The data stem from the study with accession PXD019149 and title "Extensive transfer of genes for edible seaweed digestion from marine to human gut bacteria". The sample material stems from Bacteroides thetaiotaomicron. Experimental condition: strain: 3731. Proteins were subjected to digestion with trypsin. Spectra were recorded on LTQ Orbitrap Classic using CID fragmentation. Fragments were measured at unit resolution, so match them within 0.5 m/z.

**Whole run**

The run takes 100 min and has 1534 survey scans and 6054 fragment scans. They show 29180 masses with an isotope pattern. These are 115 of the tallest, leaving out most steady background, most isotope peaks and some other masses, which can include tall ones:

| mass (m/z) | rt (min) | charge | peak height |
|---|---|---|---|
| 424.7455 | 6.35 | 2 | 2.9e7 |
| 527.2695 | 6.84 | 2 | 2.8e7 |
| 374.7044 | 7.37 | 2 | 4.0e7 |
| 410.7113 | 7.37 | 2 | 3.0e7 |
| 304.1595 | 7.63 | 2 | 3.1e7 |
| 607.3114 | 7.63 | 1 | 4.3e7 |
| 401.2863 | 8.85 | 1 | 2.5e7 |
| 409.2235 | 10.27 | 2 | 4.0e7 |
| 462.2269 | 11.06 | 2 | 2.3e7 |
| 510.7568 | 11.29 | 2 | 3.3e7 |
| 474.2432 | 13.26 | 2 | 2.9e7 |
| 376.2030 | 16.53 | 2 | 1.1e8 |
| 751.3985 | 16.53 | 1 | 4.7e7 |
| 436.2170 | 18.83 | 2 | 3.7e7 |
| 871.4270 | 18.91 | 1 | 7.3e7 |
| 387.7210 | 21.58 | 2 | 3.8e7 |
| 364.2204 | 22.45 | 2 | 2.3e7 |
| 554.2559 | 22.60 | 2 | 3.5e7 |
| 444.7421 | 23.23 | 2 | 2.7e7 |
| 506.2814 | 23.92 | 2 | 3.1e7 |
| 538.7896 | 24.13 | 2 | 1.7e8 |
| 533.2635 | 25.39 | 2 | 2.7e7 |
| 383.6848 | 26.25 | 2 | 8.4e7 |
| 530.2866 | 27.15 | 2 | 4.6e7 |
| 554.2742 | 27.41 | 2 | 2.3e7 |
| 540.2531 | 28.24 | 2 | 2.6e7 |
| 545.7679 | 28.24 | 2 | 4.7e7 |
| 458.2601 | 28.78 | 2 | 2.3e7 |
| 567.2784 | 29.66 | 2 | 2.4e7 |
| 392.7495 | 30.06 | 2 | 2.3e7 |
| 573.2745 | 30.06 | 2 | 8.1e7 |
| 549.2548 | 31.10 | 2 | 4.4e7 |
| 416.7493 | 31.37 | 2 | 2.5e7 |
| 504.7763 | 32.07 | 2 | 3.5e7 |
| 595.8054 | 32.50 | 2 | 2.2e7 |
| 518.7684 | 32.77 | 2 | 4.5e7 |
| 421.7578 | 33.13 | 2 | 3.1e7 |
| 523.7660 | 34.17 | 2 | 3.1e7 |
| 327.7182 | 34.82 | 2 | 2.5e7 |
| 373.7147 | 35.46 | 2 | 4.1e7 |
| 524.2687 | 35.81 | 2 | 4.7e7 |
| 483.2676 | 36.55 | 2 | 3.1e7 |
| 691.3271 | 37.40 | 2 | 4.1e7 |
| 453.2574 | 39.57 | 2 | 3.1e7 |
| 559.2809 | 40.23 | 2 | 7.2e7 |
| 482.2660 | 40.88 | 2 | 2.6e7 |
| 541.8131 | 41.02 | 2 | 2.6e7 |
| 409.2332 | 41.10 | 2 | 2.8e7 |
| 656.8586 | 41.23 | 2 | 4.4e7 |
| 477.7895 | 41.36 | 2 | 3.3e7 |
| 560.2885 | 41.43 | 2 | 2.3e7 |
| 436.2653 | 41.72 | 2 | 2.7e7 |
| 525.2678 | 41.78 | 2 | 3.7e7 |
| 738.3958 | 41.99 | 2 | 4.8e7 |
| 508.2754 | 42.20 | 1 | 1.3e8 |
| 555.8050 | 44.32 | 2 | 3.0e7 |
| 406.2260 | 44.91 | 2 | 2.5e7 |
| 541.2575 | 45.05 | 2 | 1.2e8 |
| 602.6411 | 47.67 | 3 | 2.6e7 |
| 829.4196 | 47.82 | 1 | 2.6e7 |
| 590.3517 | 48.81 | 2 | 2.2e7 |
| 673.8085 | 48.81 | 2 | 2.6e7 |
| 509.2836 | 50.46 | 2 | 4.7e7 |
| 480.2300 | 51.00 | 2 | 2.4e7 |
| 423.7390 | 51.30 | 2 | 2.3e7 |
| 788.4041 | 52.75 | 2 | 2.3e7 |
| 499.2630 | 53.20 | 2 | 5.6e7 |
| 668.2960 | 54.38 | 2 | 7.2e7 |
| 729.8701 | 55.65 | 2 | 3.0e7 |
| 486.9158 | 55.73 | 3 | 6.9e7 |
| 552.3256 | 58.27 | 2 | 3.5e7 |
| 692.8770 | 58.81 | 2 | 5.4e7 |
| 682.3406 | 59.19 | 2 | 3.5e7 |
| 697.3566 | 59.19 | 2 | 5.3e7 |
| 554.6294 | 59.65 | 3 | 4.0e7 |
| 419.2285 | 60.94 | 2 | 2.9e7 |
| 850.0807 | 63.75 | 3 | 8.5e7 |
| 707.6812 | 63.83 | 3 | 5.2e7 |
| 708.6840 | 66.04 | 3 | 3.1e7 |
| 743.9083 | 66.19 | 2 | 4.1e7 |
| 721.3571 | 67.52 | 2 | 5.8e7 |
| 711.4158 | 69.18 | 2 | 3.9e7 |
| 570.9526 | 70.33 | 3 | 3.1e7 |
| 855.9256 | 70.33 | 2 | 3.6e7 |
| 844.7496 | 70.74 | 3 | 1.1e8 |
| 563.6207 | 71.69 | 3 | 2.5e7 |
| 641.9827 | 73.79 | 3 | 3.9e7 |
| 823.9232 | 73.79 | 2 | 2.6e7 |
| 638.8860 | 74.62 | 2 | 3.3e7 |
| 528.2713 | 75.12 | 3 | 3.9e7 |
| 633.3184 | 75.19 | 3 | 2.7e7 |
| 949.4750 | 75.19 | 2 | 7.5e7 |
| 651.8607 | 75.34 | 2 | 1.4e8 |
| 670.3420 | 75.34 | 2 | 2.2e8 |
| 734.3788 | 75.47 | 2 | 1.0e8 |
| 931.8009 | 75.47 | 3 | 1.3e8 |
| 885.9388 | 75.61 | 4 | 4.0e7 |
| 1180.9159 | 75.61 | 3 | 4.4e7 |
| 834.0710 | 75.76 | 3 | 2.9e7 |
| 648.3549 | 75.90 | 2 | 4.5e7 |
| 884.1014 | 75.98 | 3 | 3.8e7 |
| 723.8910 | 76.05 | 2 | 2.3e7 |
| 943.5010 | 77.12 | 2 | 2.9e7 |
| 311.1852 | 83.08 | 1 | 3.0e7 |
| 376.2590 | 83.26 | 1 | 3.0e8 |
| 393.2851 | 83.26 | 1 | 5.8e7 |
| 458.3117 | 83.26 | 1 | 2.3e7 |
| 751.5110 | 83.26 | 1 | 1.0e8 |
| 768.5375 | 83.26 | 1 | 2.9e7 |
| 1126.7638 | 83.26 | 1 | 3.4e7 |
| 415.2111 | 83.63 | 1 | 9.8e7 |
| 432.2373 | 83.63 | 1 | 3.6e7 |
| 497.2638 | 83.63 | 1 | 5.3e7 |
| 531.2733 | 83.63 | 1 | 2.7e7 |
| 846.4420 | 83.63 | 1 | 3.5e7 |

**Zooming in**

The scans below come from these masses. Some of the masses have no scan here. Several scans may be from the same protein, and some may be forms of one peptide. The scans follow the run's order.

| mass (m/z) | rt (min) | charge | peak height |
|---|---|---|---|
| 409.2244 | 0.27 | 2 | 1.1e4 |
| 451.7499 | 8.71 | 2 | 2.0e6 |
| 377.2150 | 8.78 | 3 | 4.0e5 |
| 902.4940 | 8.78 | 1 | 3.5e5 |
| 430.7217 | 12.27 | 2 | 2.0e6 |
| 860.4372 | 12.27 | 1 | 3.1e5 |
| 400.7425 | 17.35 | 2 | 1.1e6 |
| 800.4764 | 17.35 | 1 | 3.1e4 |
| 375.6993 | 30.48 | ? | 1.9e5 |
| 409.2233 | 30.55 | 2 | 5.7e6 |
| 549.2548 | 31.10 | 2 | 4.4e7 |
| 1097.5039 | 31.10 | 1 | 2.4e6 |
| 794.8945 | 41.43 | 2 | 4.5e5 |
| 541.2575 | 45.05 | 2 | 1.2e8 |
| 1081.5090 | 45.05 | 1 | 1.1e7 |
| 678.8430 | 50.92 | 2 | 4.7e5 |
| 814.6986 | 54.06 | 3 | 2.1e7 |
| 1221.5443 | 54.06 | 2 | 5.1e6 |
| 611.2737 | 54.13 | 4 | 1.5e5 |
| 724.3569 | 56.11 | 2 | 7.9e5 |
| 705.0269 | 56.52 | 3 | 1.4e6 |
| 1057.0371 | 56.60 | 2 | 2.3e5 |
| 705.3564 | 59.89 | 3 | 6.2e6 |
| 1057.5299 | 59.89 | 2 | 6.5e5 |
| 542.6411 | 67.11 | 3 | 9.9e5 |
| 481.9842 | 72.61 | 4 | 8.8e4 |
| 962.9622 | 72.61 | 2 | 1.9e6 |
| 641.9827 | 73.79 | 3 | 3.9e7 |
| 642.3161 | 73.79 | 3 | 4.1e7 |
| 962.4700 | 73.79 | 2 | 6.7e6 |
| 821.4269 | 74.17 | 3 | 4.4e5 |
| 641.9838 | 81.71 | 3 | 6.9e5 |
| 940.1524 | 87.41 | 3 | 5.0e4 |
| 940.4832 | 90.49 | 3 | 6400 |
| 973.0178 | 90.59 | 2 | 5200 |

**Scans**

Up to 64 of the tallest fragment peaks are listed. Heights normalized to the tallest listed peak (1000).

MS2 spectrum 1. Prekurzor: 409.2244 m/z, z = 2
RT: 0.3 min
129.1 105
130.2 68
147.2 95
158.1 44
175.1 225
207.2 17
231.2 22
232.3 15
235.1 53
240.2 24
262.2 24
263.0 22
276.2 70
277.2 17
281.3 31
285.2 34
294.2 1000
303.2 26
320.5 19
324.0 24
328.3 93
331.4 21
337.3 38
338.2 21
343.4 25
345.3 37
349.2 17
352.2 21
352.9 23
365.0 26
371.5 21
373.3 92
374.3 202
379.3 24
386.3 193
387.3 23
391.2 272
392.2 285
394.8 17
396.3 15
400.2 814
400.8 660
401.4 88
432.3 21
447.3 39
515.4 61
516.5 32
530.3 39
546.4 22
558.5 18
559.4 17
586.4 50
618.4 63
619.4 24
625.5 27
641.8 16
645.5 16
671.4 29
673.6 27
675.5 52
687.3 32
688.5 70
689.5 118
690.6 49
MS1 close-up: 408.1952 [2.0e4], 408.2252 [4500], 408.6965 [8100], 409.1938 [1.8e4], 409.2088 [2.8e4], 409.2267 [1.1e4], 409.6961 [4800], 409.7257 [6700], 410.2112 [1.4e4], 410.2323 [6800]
Call: KAAEAAEK - probable, 90%
Ions assigned: y1-H2O (129.1), y1 (147.2), y2 (276.2), y5-NH3 (530.3), y6 (618.4), y6 13C (619.4), y7 (689.5), y7 13C (690.6)

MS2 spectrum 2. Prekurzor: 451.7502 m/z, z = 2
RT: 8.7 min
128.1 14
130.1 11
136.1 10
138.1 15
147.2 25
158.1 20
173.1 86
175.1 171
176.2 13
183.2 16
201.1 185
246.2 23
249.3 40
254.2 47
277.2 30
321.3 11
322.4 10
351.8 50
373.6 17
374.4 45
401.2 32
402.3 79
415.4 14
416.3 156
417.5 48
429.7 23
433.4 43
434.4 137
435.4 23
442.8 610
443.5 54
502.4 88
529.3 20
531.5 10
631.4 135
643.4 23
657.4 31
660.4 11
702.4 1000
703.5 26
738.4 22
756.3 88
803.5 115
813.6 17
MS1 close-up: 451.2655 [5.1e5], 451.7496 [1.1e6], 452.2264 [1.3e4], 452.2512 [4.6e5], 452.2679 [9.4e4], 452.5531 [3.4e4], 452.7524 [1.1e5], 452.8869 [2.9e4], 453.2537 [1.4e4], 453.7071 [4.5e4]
Call: VTAEQGAVK - confident, 99%
Ions assigned: y1 (147.2), a2 (173.1), b2 (201.1), y2 (246.2), b3-H2O (254.2), y7(2+) (351.8), y4 (374.4), b4 (401.2), y8(2+) (402.3), p-H2O(2+) (442.8), y5 (502.4), b5 (529.3), y6 (631.4), b7 (657.4), y7 (702.4), y7 13C (703.5), b8-H2O (738.4), b8 (756.3), y8 (803.5)

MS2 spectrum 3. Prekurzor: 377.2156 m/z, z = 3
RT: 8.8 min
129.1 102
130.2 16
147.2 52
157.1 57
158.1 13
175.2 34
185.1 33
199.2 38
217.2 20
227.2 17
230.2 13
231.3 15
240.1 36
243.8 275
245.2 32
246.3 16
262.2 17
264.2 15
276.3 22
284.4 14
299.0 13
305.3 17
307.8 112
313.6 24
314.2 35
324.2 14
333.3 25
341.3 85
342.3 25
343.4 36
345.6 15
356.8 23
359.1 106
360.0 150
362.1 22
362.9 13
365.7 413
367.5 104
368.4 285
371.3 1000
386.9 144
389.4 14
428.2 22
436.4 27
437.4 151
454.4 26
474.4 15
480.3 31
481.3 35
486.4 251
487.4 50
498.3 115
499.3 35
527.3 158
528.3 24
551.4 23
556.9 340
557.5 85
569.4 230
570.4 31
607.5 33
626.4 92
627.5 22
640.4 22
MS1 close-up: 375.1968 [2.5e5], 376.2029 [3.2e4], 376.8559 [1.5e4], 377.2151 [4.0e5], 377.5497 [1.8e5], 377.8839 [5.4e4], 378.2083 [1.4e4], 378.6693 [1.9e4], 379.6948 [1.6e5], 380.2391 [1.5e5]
Call: QQTSAKPLTR - confident, 99%
Ions assigned: y1-H2O (157.1), y1 (175.2), b2-NH3 (240.1), y4(2+) (243.8), y2 (276.3), y5(2+) (307.8), b3-NH3 (341.3), y6(2+) (343.4), y7(2+) (386.9), y8(2+) (437.4), y4 (486.4), y4 13C (487.4), b6-H2O (626.4), b6-H2O 13C (627.5)

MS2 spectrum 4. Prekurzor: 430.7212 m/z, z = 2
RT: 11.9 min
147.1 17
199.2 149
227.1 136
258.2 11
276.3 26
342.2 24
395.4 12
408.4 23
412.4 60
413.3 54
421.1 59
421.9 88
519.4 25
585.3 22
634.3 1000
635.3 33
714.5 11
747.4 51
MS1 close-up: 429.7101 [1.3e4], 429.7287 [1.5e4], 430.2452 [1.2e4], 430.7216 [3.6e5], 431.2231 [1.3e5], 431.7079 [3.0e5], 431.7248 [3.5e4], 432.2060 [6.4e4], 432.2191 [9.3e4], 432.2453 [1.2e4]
Call: LIDNEEK - confident, 99%
Ions assigned: y1 (147.1), a2 (199.2), b2 (227.1), y2-H2O (258.2), y2 (276.3), b3 (342.2), p-H2O(2+) (421.9), y4 (519.4), b5 (585.3), y5 (634.3), y5 13C (635.3), b6 (714.5), y6 (747.4)

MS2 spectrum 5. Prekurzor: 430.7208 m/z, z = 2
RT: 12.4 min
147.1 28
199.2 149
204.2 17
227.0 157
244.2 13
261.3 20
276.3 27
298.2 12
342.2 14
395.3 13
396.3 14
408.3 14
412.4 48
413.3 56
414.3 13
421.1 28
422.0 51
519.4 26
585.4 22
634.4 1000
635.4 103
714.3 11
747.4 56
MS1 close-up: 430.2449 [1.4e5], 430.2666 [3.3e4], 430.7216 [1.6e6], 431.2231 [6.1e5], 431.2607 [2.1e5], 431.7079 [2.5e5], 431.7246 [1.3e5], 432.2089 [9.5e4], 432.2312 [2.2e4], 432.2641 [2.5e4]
The same precursor as scan 4. The peaks in common include scan 4's b2, b5, b6, y1, y2, y4, y5 and y6.
Call: LIDNEEK - confident, 99%
Ions assigned: y1 (147.1), a2 (199.2), b2 (227.0), y2 (276.3), p-H2O(2+) (422.0), y4 (519.4), b5 (585.4), y5 (634.4), y5 13C (635.4), b6 (714.3), y6 (747.4)

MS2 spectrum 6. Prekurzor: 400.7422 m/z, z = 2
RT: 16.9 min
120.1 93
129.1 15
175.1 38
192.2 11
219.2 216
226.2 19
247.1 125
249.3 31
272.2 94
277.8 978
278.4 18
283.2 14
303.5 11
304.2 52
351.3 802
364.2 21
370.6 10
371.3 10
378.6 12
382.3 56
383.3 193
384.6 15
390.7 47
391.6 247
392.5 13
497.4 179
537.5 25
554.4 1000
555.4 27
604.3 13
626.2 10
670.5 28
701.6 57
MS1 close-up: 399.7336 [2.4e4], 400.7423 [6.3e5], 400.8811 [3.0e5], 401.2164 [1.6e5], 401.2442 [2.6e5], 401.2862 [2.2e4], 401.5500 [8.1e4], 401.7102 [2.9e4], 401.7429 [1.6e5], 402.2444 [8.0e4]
Call: VFGPKPR - confident, 99%
Ions assigned: imm F (120.1), y1 (175.1), a2 (219.2), b2 (247.1), y4(2+) (249.3), y2 (272.2), y5(2+) (277.8), b3 (304.2), y6(2+) (351.3), y3-H2O (382.3), b4-H2O or y3-NH3 (383.3), p-H2O(2+) (391.6), y4 (497.4), y5-NH3 (537.5), y5 (554.4), y5 13C (555.4), y6 (701.6)

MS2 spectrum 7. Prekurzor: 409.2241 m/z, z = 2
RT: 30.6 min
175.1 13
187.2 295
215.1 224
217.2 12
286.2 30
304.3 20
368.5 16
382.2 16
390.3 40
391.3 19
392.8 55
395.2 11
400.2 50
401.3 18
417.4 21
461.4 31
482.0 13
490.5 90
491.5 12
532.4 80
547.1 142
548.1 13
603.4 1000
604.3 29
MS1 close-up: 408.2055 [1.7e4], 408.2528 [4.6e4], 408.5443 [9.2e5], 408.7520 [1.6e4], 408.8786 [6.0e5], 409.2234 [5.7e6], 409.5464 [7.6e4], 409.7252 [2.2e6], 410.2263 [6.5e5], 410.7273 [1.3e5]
Call: TLADIER - confident, 99%
Ions assigned: a2 (187.2), b2 (215.1), y3 (417.4), y4 (532.4), y5 (603.4), y5 13C (604.3)

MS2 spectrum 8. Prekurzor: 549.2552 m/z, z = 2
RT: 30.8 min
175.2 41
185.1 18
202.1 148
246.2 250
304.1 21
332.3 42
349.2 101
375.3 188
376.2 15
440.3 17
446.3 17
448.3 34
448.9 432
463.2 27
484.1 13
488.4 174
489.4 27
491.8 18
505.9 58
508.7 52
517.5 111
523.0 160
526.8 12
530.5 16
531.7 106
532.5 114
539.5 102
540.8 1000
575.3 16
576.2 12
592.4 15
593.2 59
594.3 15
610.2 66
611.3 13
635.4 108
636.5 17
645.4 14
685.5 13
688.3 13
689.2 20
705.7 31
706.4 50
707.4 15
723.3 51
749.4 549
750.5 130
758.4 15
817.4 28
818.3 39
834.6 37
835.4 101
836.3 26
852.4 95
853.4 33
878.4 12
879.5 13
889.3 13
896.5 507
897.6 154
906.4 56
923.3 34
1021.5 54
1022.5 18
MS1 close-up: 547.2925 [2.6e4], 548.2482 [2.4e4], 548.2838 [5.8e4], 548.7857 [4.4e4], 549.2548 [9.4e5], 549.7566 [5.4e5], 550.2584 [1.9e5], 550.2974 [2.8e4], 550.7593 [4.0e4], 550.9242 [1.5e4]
Call: SNFNM[Oxidation]LEAR - confident, 99%
Ions assigned: y1 (175.2), b2 (202.1), y2 (246.2), b3-NH3 (332.3), b3 (349.2), y3 (375.3), y3 13C (376.2), y7(2+) (448.9), b4 (463.2), y4 (488.4), y4 13C (489.4), y8(2+) (505.9), b5-NH3 (593.2), b5-NH3 13C (594.3), b5 (610.2), b5 13C (611.3), y5 (635.4), y5 13C (636.5), b6-NH3 (706.4), b6-NH3 13C (707.4), b6 (723.3), y6 (749.4), y6 13C (750.5), b7-NH3 (835.4), b7-NH3 13C (836.3), b7 (852.4), b7 13C (853.4), y7 (896.5), y7 13C (897.6), b8-NH3 (906.4), b8 (923.3)

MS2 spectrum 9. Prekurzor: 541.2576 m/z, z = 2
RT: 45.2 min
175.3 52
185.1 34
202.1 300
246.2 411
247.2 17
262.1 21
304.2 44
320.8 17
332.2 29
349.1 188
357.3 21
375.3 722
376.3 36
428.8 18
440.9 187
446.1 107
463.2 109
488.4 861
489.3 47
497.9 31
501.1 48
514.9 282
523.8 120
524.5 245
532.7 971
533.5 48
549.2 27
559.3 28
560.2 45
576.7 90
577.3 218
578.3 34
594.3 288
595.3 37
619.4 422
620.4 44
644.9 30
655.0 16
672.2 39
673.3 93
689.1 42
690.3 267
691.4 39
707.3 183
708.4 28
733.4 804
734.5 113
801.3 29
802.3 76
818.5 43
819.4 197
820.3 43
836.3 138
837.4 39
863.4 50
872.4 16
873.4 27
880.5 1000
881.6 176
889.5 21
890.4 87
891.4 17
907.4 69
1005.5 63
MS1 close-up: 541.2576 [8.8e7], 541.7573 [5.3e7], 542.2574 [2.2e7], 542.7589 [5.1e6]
Compared with scan 8, the neutral mass is about 16.00 Da lighter. The peaks in common include that scan's b2, b3, b4, y1, y2, y3 and y4. Shifted by that mass: scan 8's b5 to 594.3, b6 to 707.3, b7 to 836.3, b8 to 907.4, y5 to 619.4.
Call: SNFNMLEAR - confident, 99%
Ions assigned: y1 (175.3), b2-NH3 (185.1), b2 (202.1), y2 (246.2), b3-NH3 (332.2), b3 (349.1), y3-H2O (357.3), y3 (375.3), y3 13C (376.3), y7(2+) (440.9), b4-NH3 (446.1), b4 (463.2), y4 (488.4), y4 13C (489.3), y8(2+) (497.9), p-H2O(2+) (532.7), b5-NH3 (577.3), b5-NH3 13C (578.3), b5 (594.3), b5 13C (595.3), y5 (619.4), y5 13C (620.4), b6-NH3 (690.3), b6-NH3 13C (691.4), b6 (707.3), b6 13C (708.4), y6 (733.4), y6 13C (734.5), b7-H2O (818.5), b7-NH3 (819.4), b7-NH3 13C (820.3), b7 (836.3), b7 13C (837.4), y7-NH3 (863.4), y7 (880.5), y7 13C (881.6), b8-H2O (889.5), b8-NH3 (890.4), b8-NH3 13C (891.4), b8 (907.4)

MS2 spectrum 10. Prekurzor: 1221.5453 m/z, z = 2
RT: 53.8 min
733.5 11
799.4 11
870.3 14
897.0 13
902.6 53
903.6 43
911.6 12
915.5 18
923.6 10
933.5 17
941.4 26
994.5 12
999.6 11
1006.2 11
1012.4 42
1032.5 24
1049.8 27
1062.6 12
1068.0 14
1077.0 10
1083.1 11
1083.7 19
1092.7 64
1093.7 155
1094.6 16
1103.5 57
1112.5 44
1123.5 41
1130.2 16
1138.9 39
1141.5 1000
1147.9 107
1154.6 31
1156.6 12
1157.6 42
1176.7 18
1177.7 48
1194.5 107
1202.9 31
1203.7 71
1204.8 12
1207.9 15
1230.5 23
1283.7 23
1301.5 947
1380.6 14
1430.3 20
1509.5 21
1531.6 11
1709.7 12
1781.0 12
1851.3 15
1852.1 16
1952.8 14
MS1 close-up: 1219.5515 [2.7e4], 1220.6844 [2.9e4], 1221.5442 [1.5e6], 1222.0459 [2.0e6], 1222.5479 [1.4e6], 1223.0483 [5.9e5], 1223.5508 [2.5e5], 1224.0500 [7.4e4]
Call: AAAEAPAEEATEAPAEEAAATEAAAE - probable, 90%
Ions assigned: b11 (1012.4), b12-H2O (1123.5), b12 (1141.5), b13-H2O (1194.5), y13 (1230.5), y14 (1301.5), b16 (1509.5), b18 (1709.7), b21 (1952.8)

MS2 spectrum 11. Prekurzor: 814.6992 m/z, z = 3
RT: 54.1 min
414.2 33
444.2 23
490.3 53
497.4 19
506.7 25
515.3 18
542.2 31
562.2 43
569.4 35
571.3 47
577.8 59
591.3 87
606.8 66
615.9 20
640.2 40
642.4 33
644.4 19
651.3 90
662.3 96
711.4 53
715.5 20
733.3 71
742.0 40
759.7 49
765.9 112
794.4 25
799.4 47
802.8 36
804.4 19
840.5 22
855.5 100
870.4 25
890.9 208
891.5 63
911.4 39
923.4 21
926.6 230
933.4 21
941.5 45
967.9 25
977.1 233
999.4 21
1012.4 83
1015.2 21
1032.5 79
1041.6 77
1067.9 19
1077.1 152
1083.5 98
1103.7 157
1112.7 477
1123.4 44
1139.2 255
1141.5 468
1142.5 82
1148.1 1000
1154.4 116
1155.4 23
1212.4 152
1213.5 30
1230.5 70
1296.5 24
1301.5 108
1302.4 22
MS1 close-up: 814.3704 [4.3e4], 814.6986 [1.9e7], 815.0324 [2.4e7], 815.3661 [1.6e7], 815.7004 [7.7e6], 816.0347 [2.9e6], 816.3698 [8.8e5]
Same neutral mass as scan 10, at another charge and at about the same time. Shared peaks include that scan's b11, b12, y13 and y14.
Call: AAAEAPAEEATEAPAEEAAATEAAAE - confident, 99%
Ions assigned: b5 (414.2), y5 (490.3), y6 (591.3), y7 (662.3), b8 (711.4), y8 (733.3), y9 (804.4), b9 (840.5), b18(2+) (855.5), b19(2+) (890.9), b10 (911.4), b20(2+) (926.6), y10 (933.4), b21(2+) (977.1), b11 (1012.4), b23(2+) (1077.1), b24-H2O(2+) (1103.7), b24(2+) (1112.7), b12-H2O (1123.4), b25-H2O(2+) (1139.2), b12 (1141.5), b12 13C (1142.5), b25(2+) (1148.1), b13 (1212.4), b13 13C (1213.5), y13 (1230.5), y14 (1301.5), y14 13C (1302.4)

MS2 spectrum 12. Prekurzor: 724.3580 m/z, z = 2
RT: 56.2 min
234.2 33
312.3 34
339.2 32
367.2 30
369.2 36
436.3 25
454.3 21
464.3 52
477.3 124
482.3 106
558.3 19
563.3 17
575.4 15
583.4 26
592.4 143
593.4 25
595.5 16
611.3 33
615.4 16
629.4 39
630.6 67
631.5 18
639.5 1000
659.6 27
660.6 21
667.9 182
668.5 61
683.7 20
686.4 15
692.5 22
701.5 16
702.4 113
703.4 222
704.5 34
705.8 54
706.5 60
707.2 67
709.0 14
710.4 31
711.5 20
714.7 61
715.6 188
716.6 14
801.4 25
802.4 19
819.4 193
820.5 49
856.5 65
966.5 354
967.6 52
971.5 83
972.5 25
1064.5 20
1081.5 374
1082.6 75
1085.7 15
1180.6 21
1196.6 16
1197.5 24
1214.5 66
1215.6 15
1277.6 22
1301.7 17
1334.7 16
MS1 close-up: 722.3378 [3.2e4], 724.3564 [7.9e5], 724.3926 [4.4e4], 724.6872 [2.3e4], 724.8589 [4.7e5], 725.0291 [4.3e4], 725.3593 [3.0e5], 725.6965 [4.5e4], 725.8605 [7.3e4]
Call: IGPVDFVQDNESK - confident, 99%
Ions assigned: y2 (234.2), a4 (339.2), b4 (367.2), a5 (454.3), b5-H2O (464.3), y4 (477.3), b5 (482.3), y5 (592.4), y5 13C (593.4), b6-H2O (611.3), b6 (629.4), y11(2+) (639.5), y12(2+) (667.9), y6-H2O (702.4), y6-NH3 (703.4), y6-NH3 13C (704.5), b7-H2O (710.4), p-H2O(2+) (715.6), y7-H2O (801.4), y7 (819.4), y7 13C (820.5), b8 (856.5), y8 (966.5), y8 13C (967.6), b9 (971.5), b9 13C (972.5), y9-NH3 (1064.5), y9 (1081.5), y9 13C (1082.6), y10 (1180.6), b11-H2O (1196.6), b11-NH3 (1197.5), b11 (1214.5), b11 13C (1215.6), y11 (1277.6), b12 (1301.7)

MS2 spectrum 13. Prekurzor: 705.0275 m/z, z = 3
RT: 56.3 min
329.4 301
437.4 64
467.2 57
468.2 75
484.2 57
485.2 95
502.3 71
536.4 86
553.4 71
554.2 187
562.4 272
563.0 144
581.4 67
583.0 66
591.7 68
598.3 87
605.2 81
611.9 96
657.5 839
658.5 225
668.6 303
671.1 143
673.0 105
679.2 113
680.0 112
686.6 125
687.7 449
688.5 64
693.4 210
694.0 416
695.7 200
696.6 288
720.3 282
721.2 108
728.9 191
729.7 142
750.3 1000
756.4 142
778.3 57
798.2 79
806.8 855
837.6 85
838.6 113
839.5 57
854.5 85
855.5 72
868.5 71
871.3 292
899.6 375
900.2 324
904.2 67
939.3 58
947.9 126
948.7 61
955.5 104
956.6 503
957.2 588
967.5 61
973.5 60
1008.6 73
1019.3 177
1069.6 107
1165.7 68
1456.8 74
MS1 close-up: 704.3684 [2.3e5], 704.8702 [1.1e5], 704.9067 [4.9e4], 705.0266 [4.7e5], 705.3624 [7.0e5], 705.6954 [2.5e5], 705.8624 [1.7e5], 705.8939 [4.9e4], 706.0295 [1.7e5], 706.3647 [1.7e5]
Call: SNNGEIYLVHTEVPASLGGR - confident, 99%
Ions assigned: y7(2+) (329.4), b5-H2O (484.2), b5 (502.3), y11-H2O(2+) (553.4), y11(2+) (562.4), b6-NH3 (598.3), y12(2+) (611.9), y7 (657.5), y7 13C (658.5), y13(2+) (668.6), b12(2+) (679.2), b13(2+) (728.9), y14(2+) (750.3), y8 (756.4), b7 (778.3), y15(2+) (806.8), y9-NH3 (868.5), y16(2+) (871.3), y17(2+) (899.6), y18(2+) (956.6), b9-NH3 (973.5), b13 (1456.8)

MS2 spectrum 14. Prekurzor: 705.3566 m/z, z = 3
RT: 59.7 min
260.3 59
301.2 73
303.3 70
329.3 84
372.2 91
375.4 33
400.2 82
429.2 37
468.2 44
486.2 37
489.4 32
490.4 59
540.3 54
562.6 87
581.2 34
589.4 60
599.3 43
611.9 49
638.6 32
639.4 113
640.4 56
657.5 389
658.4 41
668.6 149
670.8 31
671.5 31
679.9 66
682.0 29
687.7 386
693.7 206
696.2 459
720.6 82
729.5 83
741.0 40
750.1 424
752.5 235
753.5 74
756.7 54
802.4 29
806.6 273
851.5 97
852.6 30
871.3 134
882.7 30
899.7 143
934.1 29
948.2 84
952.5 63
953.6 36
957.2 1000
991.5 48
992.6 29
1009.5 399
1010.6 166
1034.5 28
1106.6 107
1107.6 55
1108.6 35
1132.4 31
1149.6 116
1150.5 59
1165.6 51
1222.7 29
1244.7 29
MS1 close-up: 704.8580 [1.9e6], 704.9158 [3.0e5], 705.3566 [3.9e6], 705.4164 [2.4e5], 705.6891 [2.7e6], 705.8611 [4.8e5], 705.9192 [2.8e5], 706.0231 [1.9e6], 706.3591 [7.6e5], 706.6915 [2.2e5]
Against scan 13, the neutral mass is about 0.99 Da heavier. Shared peaks include scan 13's y7(2+), y11(2+), y12(2+), y13(2+), y14(2+), y15(2+), y16(2+) and y17(2+).
Call: SNN[Deamidated]GEIYLVHTEVPASLGGR - probable, 95%
Ions assigned: y7(2+) (329.3), b5-NH3 (486.2), y5 (489.4), y11(2+) (562.6), b6-NH3 (599.3), y12(2+) (611.9), y7-H2O (639.4), y7 (657.5), y7 13C (658.4), y13(2+) (668.6), b12(2+) (679.9), b13-H2O(2+) (720.6), b13(2+) (729.5), y14(2+) (750.1), y15(2+) (806.6), y16(2+) (871.3), y17(2+) (899.7), y18-H2O(2+) (948.2), y18(2+) (957.2), b9 (991.5), b9 13C (992.6), y11-NH3 (1106.6), y11-NH3 13C (1107.6), y12 (1222.7)

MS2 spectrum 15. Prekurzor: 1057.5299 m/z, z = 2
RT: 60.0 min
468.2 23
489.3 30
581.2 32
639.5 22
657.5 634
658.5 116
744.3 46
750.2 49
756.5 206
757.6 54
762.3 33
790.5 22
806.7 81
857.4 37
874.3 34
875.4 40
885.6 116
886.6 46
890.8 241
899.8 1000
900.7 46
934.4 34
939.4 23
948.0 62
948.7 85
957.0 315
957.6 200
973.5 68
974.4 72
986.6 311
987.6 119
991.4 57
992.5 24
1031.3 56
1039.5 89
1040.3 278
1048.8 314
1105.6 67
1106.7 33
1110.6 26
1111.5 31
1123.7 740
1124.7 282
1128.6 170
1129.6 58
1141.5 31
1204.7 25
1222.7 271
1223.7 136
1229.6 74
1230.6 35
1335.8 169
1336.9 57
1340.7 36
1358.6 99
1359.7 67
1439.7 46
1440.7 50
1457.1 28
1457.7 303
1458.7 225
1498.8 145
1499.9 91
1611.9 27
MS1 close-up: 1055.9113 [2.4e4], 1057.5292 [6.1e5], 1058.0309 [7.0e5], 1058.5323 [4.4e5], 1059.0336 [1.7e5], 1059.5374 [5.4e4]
Same neutral mass as scan 14, at another charge and at about the same time. Recurring here: scan 14's y5, y7, y12, y15(2+), y17(2+) and y18(2+).
Call: SNN[Deamidated]GEIYLVHTEVPASLGGR - probable, 95%
Ions assigned: y5 (489.3), y7-H2O (639.5), y7 (657.5), y7 13C (658.5), y8 (756.5), y8 13C (757.6), b7-NH3 (762.3), y15(2+) (806.7), b8-NH3 (875.4), y9 (885.6), y9 13C (886.6), y17(2+) (899.8), y18(2+) (957.0), b9-H2O (973.5), b9-NH3 (974.4), y10 (986.6), y10 13C (987.6), p-H2O(2+) (1048.8), y11-H2O (1105.6), y11-H2O 13C (1106.7), b10-H2O (1110.6), b10-NH3 (1111.5), y11 (1123.7), y11 13C (1124.7), b10 (1128.6), b10 13C (1129.6), y12-H2O (1204.7), y12 (1222.7), y12 13C (1223.7), b11 (1229.6), b11 13C (1230.6), y13 (1335.8), y13 13C (1336.9), b12-H2O (1340.7), b12 (1358.6), b12 13C (1359.7), b13-H2O (1439.7), b13-NH3 (1440.7), b13 (1457.7), b13 13C (1458.7), y14 (1498.8), y14 13C (1499.9), y15 (1611.9)

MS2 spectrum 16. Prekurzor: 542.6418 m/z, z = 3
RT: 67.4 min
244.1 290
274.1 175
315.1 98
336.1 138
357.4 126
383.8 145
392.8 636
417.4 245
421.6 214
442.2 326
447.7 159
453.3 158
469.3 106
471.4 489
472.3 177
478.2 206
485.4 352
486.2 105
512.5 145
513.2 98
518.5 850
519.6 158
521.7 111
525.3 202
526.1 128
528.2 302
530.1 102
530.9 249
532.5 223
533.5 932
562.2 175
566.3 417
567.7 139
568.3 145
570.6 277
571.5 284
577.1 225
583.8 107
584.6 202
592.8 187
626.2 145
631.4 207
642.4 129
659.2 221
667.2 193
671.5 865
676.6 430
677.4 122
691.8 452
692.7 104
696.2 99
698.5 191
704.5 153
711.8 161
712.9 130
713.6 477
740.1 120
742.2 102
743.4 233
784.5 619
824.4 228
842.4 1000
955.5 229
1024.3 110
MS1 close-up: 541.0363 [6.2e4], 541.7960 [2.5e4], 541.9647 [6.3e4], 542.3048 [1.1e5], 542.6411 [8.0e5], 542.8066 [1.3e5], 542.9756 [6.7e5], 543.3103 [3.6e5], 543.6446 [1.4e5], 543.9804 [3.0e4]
Call: INDAQELGSILALIR - likely, 80%
Ions assigned: a3 (315.1), b7(2+) (392.8), y8(2+) or b8(2+) (421.6), y9(2+) (478.2), b5-NH3 (525.3), y12(2+) (642.4), b6 (671.5), y6 (698.5), b7 (784.5), y8 (842.4), y9 (955.5)

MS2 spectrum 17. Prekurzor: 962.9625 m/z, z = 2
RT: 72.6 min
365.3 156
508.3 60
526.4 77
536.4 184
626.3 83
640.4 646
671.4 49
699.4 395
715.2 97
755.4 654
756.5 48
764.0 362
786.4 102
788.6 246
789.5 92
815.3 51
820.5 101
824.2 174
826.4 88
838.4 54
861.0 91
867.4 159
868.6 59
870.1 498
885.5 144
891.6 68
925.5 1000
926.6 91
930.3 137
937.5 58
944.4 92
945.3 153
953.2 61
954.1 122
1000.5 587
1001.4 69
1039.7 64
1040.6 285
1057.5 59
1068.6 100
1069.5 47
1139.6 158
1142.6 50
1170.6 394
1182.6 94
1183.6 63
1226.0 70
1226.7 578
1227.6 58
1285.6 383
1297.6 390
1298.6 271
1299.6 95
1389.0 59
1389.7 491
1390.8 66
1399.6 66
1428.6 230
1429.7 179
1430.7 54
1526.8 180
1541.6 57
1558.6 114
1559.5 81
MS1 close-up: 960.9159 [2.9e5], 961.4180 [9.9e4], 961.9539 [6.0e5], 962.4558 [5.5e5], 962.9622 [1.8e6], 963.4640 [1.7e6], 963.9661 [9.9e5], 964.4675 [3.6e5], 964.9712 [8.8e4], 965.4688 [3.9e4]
Call: ADVLHYSVDGLN[Deamidated]NFGFR - probable, 95%
Ions assigned: y4 (526.4), b5 (536.4), y5 (640.4), a6 (671.4), b6 (699.4), y6 (755.4), y6 13C (756.5), y13(2+) (764.0), b7 (786.4), y14(2+) (820.5), y15-H2O(2+) (861.0), y15(2+) (870.1), b8 (885.5), y8 (925.5), y8 13C (926.6), p-H2O(2+) (954.1), b9 (1000.5), b9 13C (1001.4), y9 (1040.6), b10 (1057.5), y10 (1139.6), a11 (1142.6), b11 (1170.6), y11 (1226.7), y11 13C (1227.6), b12 (1285.6), y12 (1389.7), y12 13C (1390.8), b13 (1399.6), y13 (1526.8)

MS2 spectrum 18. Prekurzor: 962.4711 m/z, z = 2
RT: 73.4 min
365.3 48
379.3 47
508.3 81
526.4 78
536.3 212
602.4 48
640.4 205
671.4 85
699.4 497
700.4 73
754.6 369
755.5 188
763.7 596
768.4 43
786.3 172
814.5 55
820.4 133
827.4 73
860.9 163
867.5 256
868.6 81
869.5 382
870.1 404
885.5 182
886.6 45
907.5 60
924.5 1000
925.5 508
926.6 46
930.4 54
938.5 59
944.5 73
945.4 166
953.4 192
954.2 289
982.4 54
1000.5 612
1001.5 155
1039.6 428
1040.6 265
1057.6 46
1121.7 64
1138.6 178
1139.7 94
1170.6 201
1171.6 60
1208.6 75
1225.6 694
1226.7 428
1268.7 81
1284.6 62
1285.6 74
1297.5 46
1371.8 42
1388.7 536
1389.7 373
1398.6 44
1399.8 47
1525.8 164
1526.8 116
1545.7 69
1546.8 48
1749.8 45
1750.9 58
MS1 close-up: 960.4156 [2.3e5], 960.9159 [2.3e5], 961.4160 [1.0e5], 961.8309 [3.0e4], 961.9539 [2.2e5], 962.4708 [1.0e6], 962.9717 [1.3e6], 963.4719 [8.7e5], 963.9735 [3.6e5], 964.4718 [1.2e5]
Relative to scan 17, this peptide measures about 0.98 Da lighter. The peaks in common include that scan's b8, b9, b10, b11, y4, y5, y13(2+) and y14(2+).
Call: ADVLHYSVDGLNNFGFR - confident, 99%
Ions assigned: y3 (379.3), a5 or y4-H2O (508.3), y4 (526.4), b5 (536.3), y5 (640.4), a6 (671.4), b6 (699.4), b6 13C (700.4), y13-H2O(2+) or y6 (754.6), y13(2+) (763.7), b7-H2O (768.4), b7 (786.3), y14(2+) (820.4), y7 (867.5), y7 13C (868.6), y15(2+) (869.5), b8 (885.5), b8 13C (886.6), y8-NH3 (907.5), y8 (924.5), y8 13C (925.5), p-H2O(2+) (953.4), b9-H2O (982.4), b9 (1000.5), b9 13C (1001.5), y9 (1039.6), y9 13C (1040.6), b10 (1057.6), y10-NH3 (1121.7), y10 (1138.6), y10 13C (1139.7), b11 (1170.6), b11 13C (1171.6), y11-NH3 (1208.6), y11 (1225.6), y11 13C (1226.7), b12 (1284.6), y12-NH3 (1371.8), y12 (1388.7), y12 13C (1389.7), b13 (1398.6), b13 13C (1399.8), y13 (1525.8), y13 13C (1526.8), b14 (1545.7), b14 13C (1546.8), b16 (1749.8), b16 13C (1750.9)

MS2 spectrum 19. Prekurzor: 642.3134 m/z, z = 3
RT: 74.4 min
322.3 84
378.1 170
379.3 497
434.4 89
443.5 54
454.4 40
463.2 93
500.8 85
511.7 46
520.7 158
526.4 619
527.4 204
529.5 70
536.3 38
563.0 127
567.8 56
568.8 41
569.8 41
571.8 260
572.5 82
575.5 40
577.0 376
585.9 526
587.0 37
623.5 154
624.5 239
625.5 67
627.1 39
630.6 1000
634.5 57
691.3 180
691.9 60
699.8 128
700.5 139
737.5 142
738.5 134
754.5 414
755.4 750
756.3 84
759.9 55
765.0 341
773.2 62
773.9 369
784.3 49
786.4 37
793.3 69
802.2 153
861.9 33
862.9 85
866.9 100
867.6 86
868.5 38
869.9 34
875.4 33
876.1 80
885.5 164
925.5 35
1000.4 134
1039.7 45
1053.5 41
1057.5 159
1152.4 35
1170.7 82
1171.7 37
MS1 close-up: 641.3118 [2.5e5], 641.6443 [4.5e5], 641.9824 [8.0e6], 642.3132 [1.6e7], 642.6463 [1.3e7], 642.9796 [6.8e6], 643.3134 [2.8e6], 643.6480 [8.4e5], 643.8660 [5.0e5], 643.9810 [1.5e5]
Same neutral mass as scan 17, at another charge, but 2 min later. A modification may sit on another residue here, which would move the fragments between the two sites. The peaks in common include scan 17's b8, b9, b10, b11, y4, y6, y8 and y15(2+).
Call: ADVLHYSVDGLNN[Deamidated]FGFR - likely, 65% / ADVLHYSVDGLN[Deamidated]NFGFR - unlikely, 30%
Ions assigned under the best match: y2 (322.3), y3 (379.3), b8-H2O(2+) (434.4), b8(2+) (443.5), y8(2+) (463.2), b9(2+) (500.8), y9(2+) or b10-H2O(2+) (520.7), y4 (526.4), y4 13C (527.4), b10(2+) (529.5), b5 (536.3), b11-H2O(2+) (577.0), b11(2+) (585.9), y5-H2O (623.5), b13(2+) (700.5), y6-H2O (737.5), y6 (755.4), y6 13C (756.3), b14-H2O(2+) (765.0), b14(2+) (773.9), b7 (786.4), b16-H2O(2+) (866.9), y15(2+) (869.9), b16(2+) (876.1), b8 (885.5), y8 (925.5), b9 (1000.4), b10 (1057.5), b11 (1170.7), b11 13C (1171.7)

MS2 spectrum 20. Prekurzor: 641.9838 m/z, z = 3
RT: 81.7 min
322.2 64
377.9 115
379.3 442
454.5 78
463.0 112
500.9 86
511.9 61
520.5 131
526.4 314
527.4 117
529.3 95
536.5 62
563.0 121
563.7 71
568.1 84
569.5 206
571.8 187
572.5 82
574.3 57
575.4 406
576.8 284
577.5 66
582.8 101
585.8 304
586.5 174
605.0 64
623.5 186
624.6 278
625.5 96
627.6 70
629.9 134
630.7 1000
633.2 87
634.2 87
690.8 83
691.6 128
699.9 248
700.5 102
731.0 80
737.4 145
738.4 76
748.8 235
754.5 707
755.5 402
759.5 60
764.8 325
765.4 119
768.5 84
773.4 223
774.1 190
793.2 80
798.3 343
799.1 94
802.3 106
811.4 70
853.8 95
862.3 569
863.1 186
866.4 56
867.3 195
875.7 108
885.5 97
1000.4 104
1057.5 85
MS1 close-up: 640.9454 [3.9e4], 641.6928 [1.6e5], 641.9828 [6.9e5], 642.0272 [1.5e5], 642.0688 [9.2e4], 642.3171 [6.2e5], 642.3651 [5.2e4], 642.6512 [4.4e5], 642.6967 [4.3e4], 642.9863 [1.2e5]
The same neutral mass as scan 18, in a different charge state, but 8 min later. Shared peaks include scan 18's b5, b8, b9, b10, y3 and y4.
Call: ADVLHYSVDGLNNFGFR - confident, 99%
Ions assigned: y2 (322.2), y6(2+) (377.9), y3 (379.3), y8(2+) (463.0), b9(2+) (500.9), y9(2+) or b10-H2O(2+) (520.5), y4 (526.4), y4 13C (527.4), b10(2+) (529.3), b5 (536.5), b11(2+) (585.8), b13(2+) (699.9), y6-NH3 (737.4), y6-NH3 13C (738.4), y6 (754.5), y6 13C (755.5), b7-H2O (768.5), b14(2+) (773.4), b15(2+) (802.3), b16(2+) (875.7), b8 (885.5), b9 (1000.4), b10 (1057.5)

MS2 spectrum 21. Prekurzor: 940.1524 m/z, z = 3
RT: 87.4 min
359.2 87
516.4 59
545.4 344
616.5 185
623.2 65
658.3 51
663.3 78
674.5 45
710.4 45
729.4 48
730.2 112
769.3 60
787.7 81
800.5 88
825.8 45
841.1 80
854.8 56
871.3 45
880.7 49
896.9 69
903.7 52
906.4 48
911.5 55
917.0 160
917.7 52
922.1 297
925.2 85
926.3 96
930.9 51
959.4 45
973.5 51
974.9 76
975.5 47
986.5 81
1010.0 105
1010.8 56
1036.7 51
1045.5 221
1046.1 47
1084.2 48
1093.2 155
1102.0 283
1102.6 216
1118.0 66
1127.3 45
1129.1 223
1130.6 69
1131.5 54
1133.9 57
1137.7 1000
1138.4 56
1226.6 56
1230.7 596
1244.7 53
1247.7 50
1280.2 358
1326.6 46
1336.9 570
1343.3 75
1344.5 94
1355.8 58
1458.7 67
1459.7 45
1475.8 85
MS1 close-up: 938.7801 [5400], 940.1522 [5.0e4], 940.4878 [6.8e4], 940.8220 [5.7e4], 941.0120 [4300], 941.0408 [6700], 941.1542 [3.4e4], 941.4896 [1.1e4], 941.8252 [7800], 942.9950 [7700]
Call: IGTYNPNTNPATVDLNFDAALAWVLK - confident, 99%
Ions assigned: y3 (359.2), y4 (545.4), y5 (616.5), b13-H2O(2+) (663.3), b14(2+) or y13-NH3(2+) (730.2), y14(2+) (787.7), y7 (800.5), b17(2+) (917.0), b9 (975.5), y9 (986.5), b19(2+) (1010.0), b20(2+) (1045.5), b21-H2O(2+) (1093.2), b21(2+) (1102.0), b22(2+) (1137.7), b12-H2O (1226.6), b23(2+) (1230.7), b12 (1244.7), y11 (1247.7), b24(2+) (1280.2), b13-NH3 (1326.6), b25(2+) (1336.9), y25-H2O(2+) or y25-NH3(2+) (1344.5), b14 (1458.7), b14 13C (1459.7), y13 (1475.8)

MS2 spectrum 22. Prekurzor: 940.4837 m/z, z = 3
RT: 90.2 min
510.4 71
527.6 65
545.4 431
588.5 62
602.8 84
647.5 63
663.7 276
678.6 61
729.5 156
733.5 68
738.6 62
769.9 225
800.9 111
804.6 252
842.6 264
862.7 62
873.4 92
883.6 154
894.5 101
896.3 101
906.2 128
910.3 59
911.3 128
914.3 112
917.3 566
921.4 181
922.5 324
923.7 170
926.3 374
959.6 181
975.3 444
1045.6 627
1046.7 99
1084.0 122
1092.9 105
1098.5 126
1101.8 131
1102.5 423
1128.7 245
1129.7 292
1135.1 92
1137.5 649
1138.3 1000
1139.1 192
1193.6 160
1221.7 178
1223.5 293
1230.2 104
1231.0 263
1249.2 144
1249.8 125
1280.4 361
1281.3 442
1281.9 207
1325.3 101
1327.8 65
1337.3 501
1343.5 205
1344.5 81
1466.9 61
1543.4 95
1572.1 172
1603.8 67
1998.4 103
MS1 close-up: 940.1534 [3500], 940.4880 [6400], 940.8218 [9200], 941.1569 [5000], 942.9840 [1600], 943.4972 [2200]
Call: IGTYN[Deamidated]PNTNPATVDLNFDAALAWVLK - unlikely, 35% / IGTYNPN[Deamidated]TNPATVDLNFDAALAWVLK - unlikely, 25% / IGTYNPNTN[Deamidated]PATVDLNFDAALAWVLK - unlikely, 10% / IGTYNPNTNPATVDLN[Deamidated]FDAALAWVLK - unlikely, 10%
Ions assigned under the best match: y4 (545.4), b6 (647.5), y6 (729.5), a7 (733.5), y13(2+) (738.6), b17(2+) (917.3), y17(2+) (922.5), b18(2+) (975.3), b20(2+) or a10 (1045.6), b21(2+) (1102.5), b22(2+) (1138.3), y22(2+) (1193.6), b23(2+) (1231.0), b24(2+) (1280.4), y24(2+) (1325.3), b25(2+) (1337.3)

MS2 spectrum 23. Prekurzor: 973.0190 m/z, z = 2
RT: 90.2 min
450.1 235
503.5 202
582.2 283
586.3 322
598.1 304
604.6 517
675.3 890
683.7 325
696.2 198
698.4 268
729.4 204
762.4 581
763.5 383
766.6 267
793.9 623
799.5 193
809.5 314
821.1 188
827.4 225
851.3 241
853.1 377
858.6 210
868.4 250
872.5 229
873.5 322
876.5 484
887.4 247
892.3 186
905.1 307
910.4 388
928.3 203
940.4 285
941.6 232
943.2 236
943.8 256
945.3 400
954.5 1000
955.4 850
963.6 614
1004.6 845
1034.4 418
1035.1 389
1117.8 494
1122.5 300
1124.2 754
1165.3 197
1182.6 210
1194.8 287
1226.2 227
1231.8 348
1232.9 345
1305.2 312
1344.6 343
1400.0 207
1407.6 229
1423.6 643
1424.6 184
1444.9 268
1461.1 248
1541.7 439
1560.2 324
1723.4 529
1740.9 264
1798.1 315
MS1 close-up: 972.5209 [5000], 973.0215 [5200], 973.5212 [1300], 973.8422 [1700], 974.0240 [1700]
Call: no peptide assigned

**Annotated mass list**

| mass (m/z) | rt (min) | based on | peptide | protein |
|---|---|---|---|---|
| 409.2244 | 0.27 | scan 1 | KAAEAAEK | rpsP |
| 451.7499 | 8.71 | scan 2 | VTAEQGAVK | Nitrogen-fixing protein NifU (A0A0P0FRP9) |
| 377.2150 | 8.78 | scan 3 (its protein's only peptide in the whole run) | QQTSAKPLTR | Biopolymer transporter ExbD (A0A0P0FKA5) (rests on one peptide) |
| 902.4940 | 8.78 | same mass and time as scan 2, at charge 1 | VTAEQGAVK | Nitrogen-fixing protein NifU (A0A0P0FRP9) |
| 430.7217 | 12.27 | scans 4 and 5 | LIDNEEK | N-acetyltransferase (A0A174LWC5) |
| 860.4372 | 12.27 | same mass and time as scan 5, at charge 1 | LIDNEEK | N-acetyltransferase (A0A174LWC5) |
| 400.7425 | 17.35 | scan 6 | VFGPKPR | rplD |
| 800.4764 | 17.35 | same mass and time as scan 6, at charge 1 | VFGPKPR | rplD |
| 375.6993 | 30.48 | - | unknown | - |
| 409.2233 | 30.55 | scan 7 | TLADIER | N-acetyltransferase (A0A174LWC5) |
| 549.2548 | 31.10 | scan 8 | SNFNM[Oxidation]LEAR | Porin family protein (A0A0P0FET4) |
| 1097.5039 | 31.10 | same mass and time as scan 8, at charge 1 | SNFNM[Oxidation]LEAR | Porin family protein (A0A0P0FET4) |
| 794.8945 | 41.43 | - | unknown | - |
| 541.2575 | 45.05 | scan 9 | SNFNMLEAR | Porin family protein (A0A0P0FET4) |
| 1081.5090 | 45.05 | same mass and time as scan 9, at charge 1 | SNFNMLEAR | Porin family protein (A0A0P0FET4) |
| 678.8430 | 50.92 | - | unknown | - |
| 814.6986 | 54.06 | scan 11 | AAAEAPAEEATEAPAEEAAATEAAAE | rpsP |
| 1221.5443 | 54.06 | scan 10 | AAAEAPAEEATEAPAEEAAATEAAAE | rpsP |
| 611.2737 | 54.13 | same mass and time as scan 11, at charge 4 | AAAEAPAEEATEAPAEEAAATEAAAE | rpsP |
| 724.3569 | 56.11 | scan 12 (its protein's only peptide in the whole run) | IGPVDFVQDNESK | dTDP-4-dehydrorhamnose 3,5-epimerase (A0A174R5B9) (rests on one peptide) |
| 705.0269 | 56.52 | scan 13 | SNNGEIYLVHTEVPASLGGR | N-acetyltransferase (A0A174LWC5) |
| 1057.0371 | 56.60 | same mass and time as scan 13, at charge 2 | SNNGEIYLVHTEVPASLGGR | N-acetyltransferase (A0A174LWC5) |
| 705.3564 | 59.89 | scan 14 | SNN[Deamidated]GEIYLVHTEVPASLGGR | N-acetyltransferase (A0A174LWC5) |
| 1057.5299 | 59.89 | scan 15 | SNN[Deamidated]GEIYLVHTEVPASLGGR | N-acetyltransferase (A0A174LWC5) |
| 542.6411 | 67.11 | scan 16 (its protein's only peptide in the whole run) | INDAQELGSILALIR (uncertain) | Helix-turn-helix transcriptional regulator (A0A6I0MNT3), if the peptide is right (rests on one peptide) |
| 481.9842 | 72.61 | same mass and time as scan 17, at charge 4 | ADVLHYSVDGLN[Deamidated]NFGFR | Porin family protein (A0A0P0FET4) |
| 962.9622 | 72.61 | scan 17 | ADVLHYSVDGLN[Deamidated]NFGFR | Porin family protein (A0A0P0FET4) |
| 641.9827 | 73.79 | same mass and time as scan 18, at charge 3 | ADVLHYSVDGLNNFGFR | Porin family protein (A0A0P0FET4) |
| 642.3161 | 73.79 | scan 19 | ADVLHYSVDGLNN[Deamidated]FGFR (site uncertain) | Porin family protein (A0A0P0FET4) |
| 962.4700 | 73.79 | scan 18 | ADVLHYSVDGLNNFGFR | Porin family protein (A0A0P0FET4) |
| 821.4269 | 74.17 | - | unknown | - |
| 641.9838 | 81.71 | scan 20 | ADVLHYSVDGLNNFGFR | Porin family protein (A0A0P0FET4) |
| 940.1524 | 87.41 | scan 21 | IGTYNPNTNPATVDLNFDAALAWVLK | rpsP |
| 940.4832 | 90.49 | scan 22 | IGTYN[Deamidated]PNTNPATVDLNFDAALAWVLK (only a guess) | rpsP, if the peptide is right |
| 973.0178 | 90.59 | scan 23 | unknown | - |

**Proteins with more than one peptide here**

- Scans 1, 10, 11 and 21: 3 peptides of Small ribosomal subunit protein bS16 (rpsP, Q9RQ15). These scans cover residues 37-62 and 151-184 of its 184 residues. Scan 22 may belong here too.
- Scans 4, 5, 7, 13, 14 and 15: 3 peptides of N-acetyltransferase (ERS852511_01678, A0A174LWC5). These scans cover residues 7-13, 32-51 and 61-67 of its 100 residues.
- Scans 8, 9, 17, 18, 19 and 20: 2 peptides of Porin family protein (DW011_12395, A0A0P0FET4). These scans cover residues 141-149 and 187-203 of its 208 residues.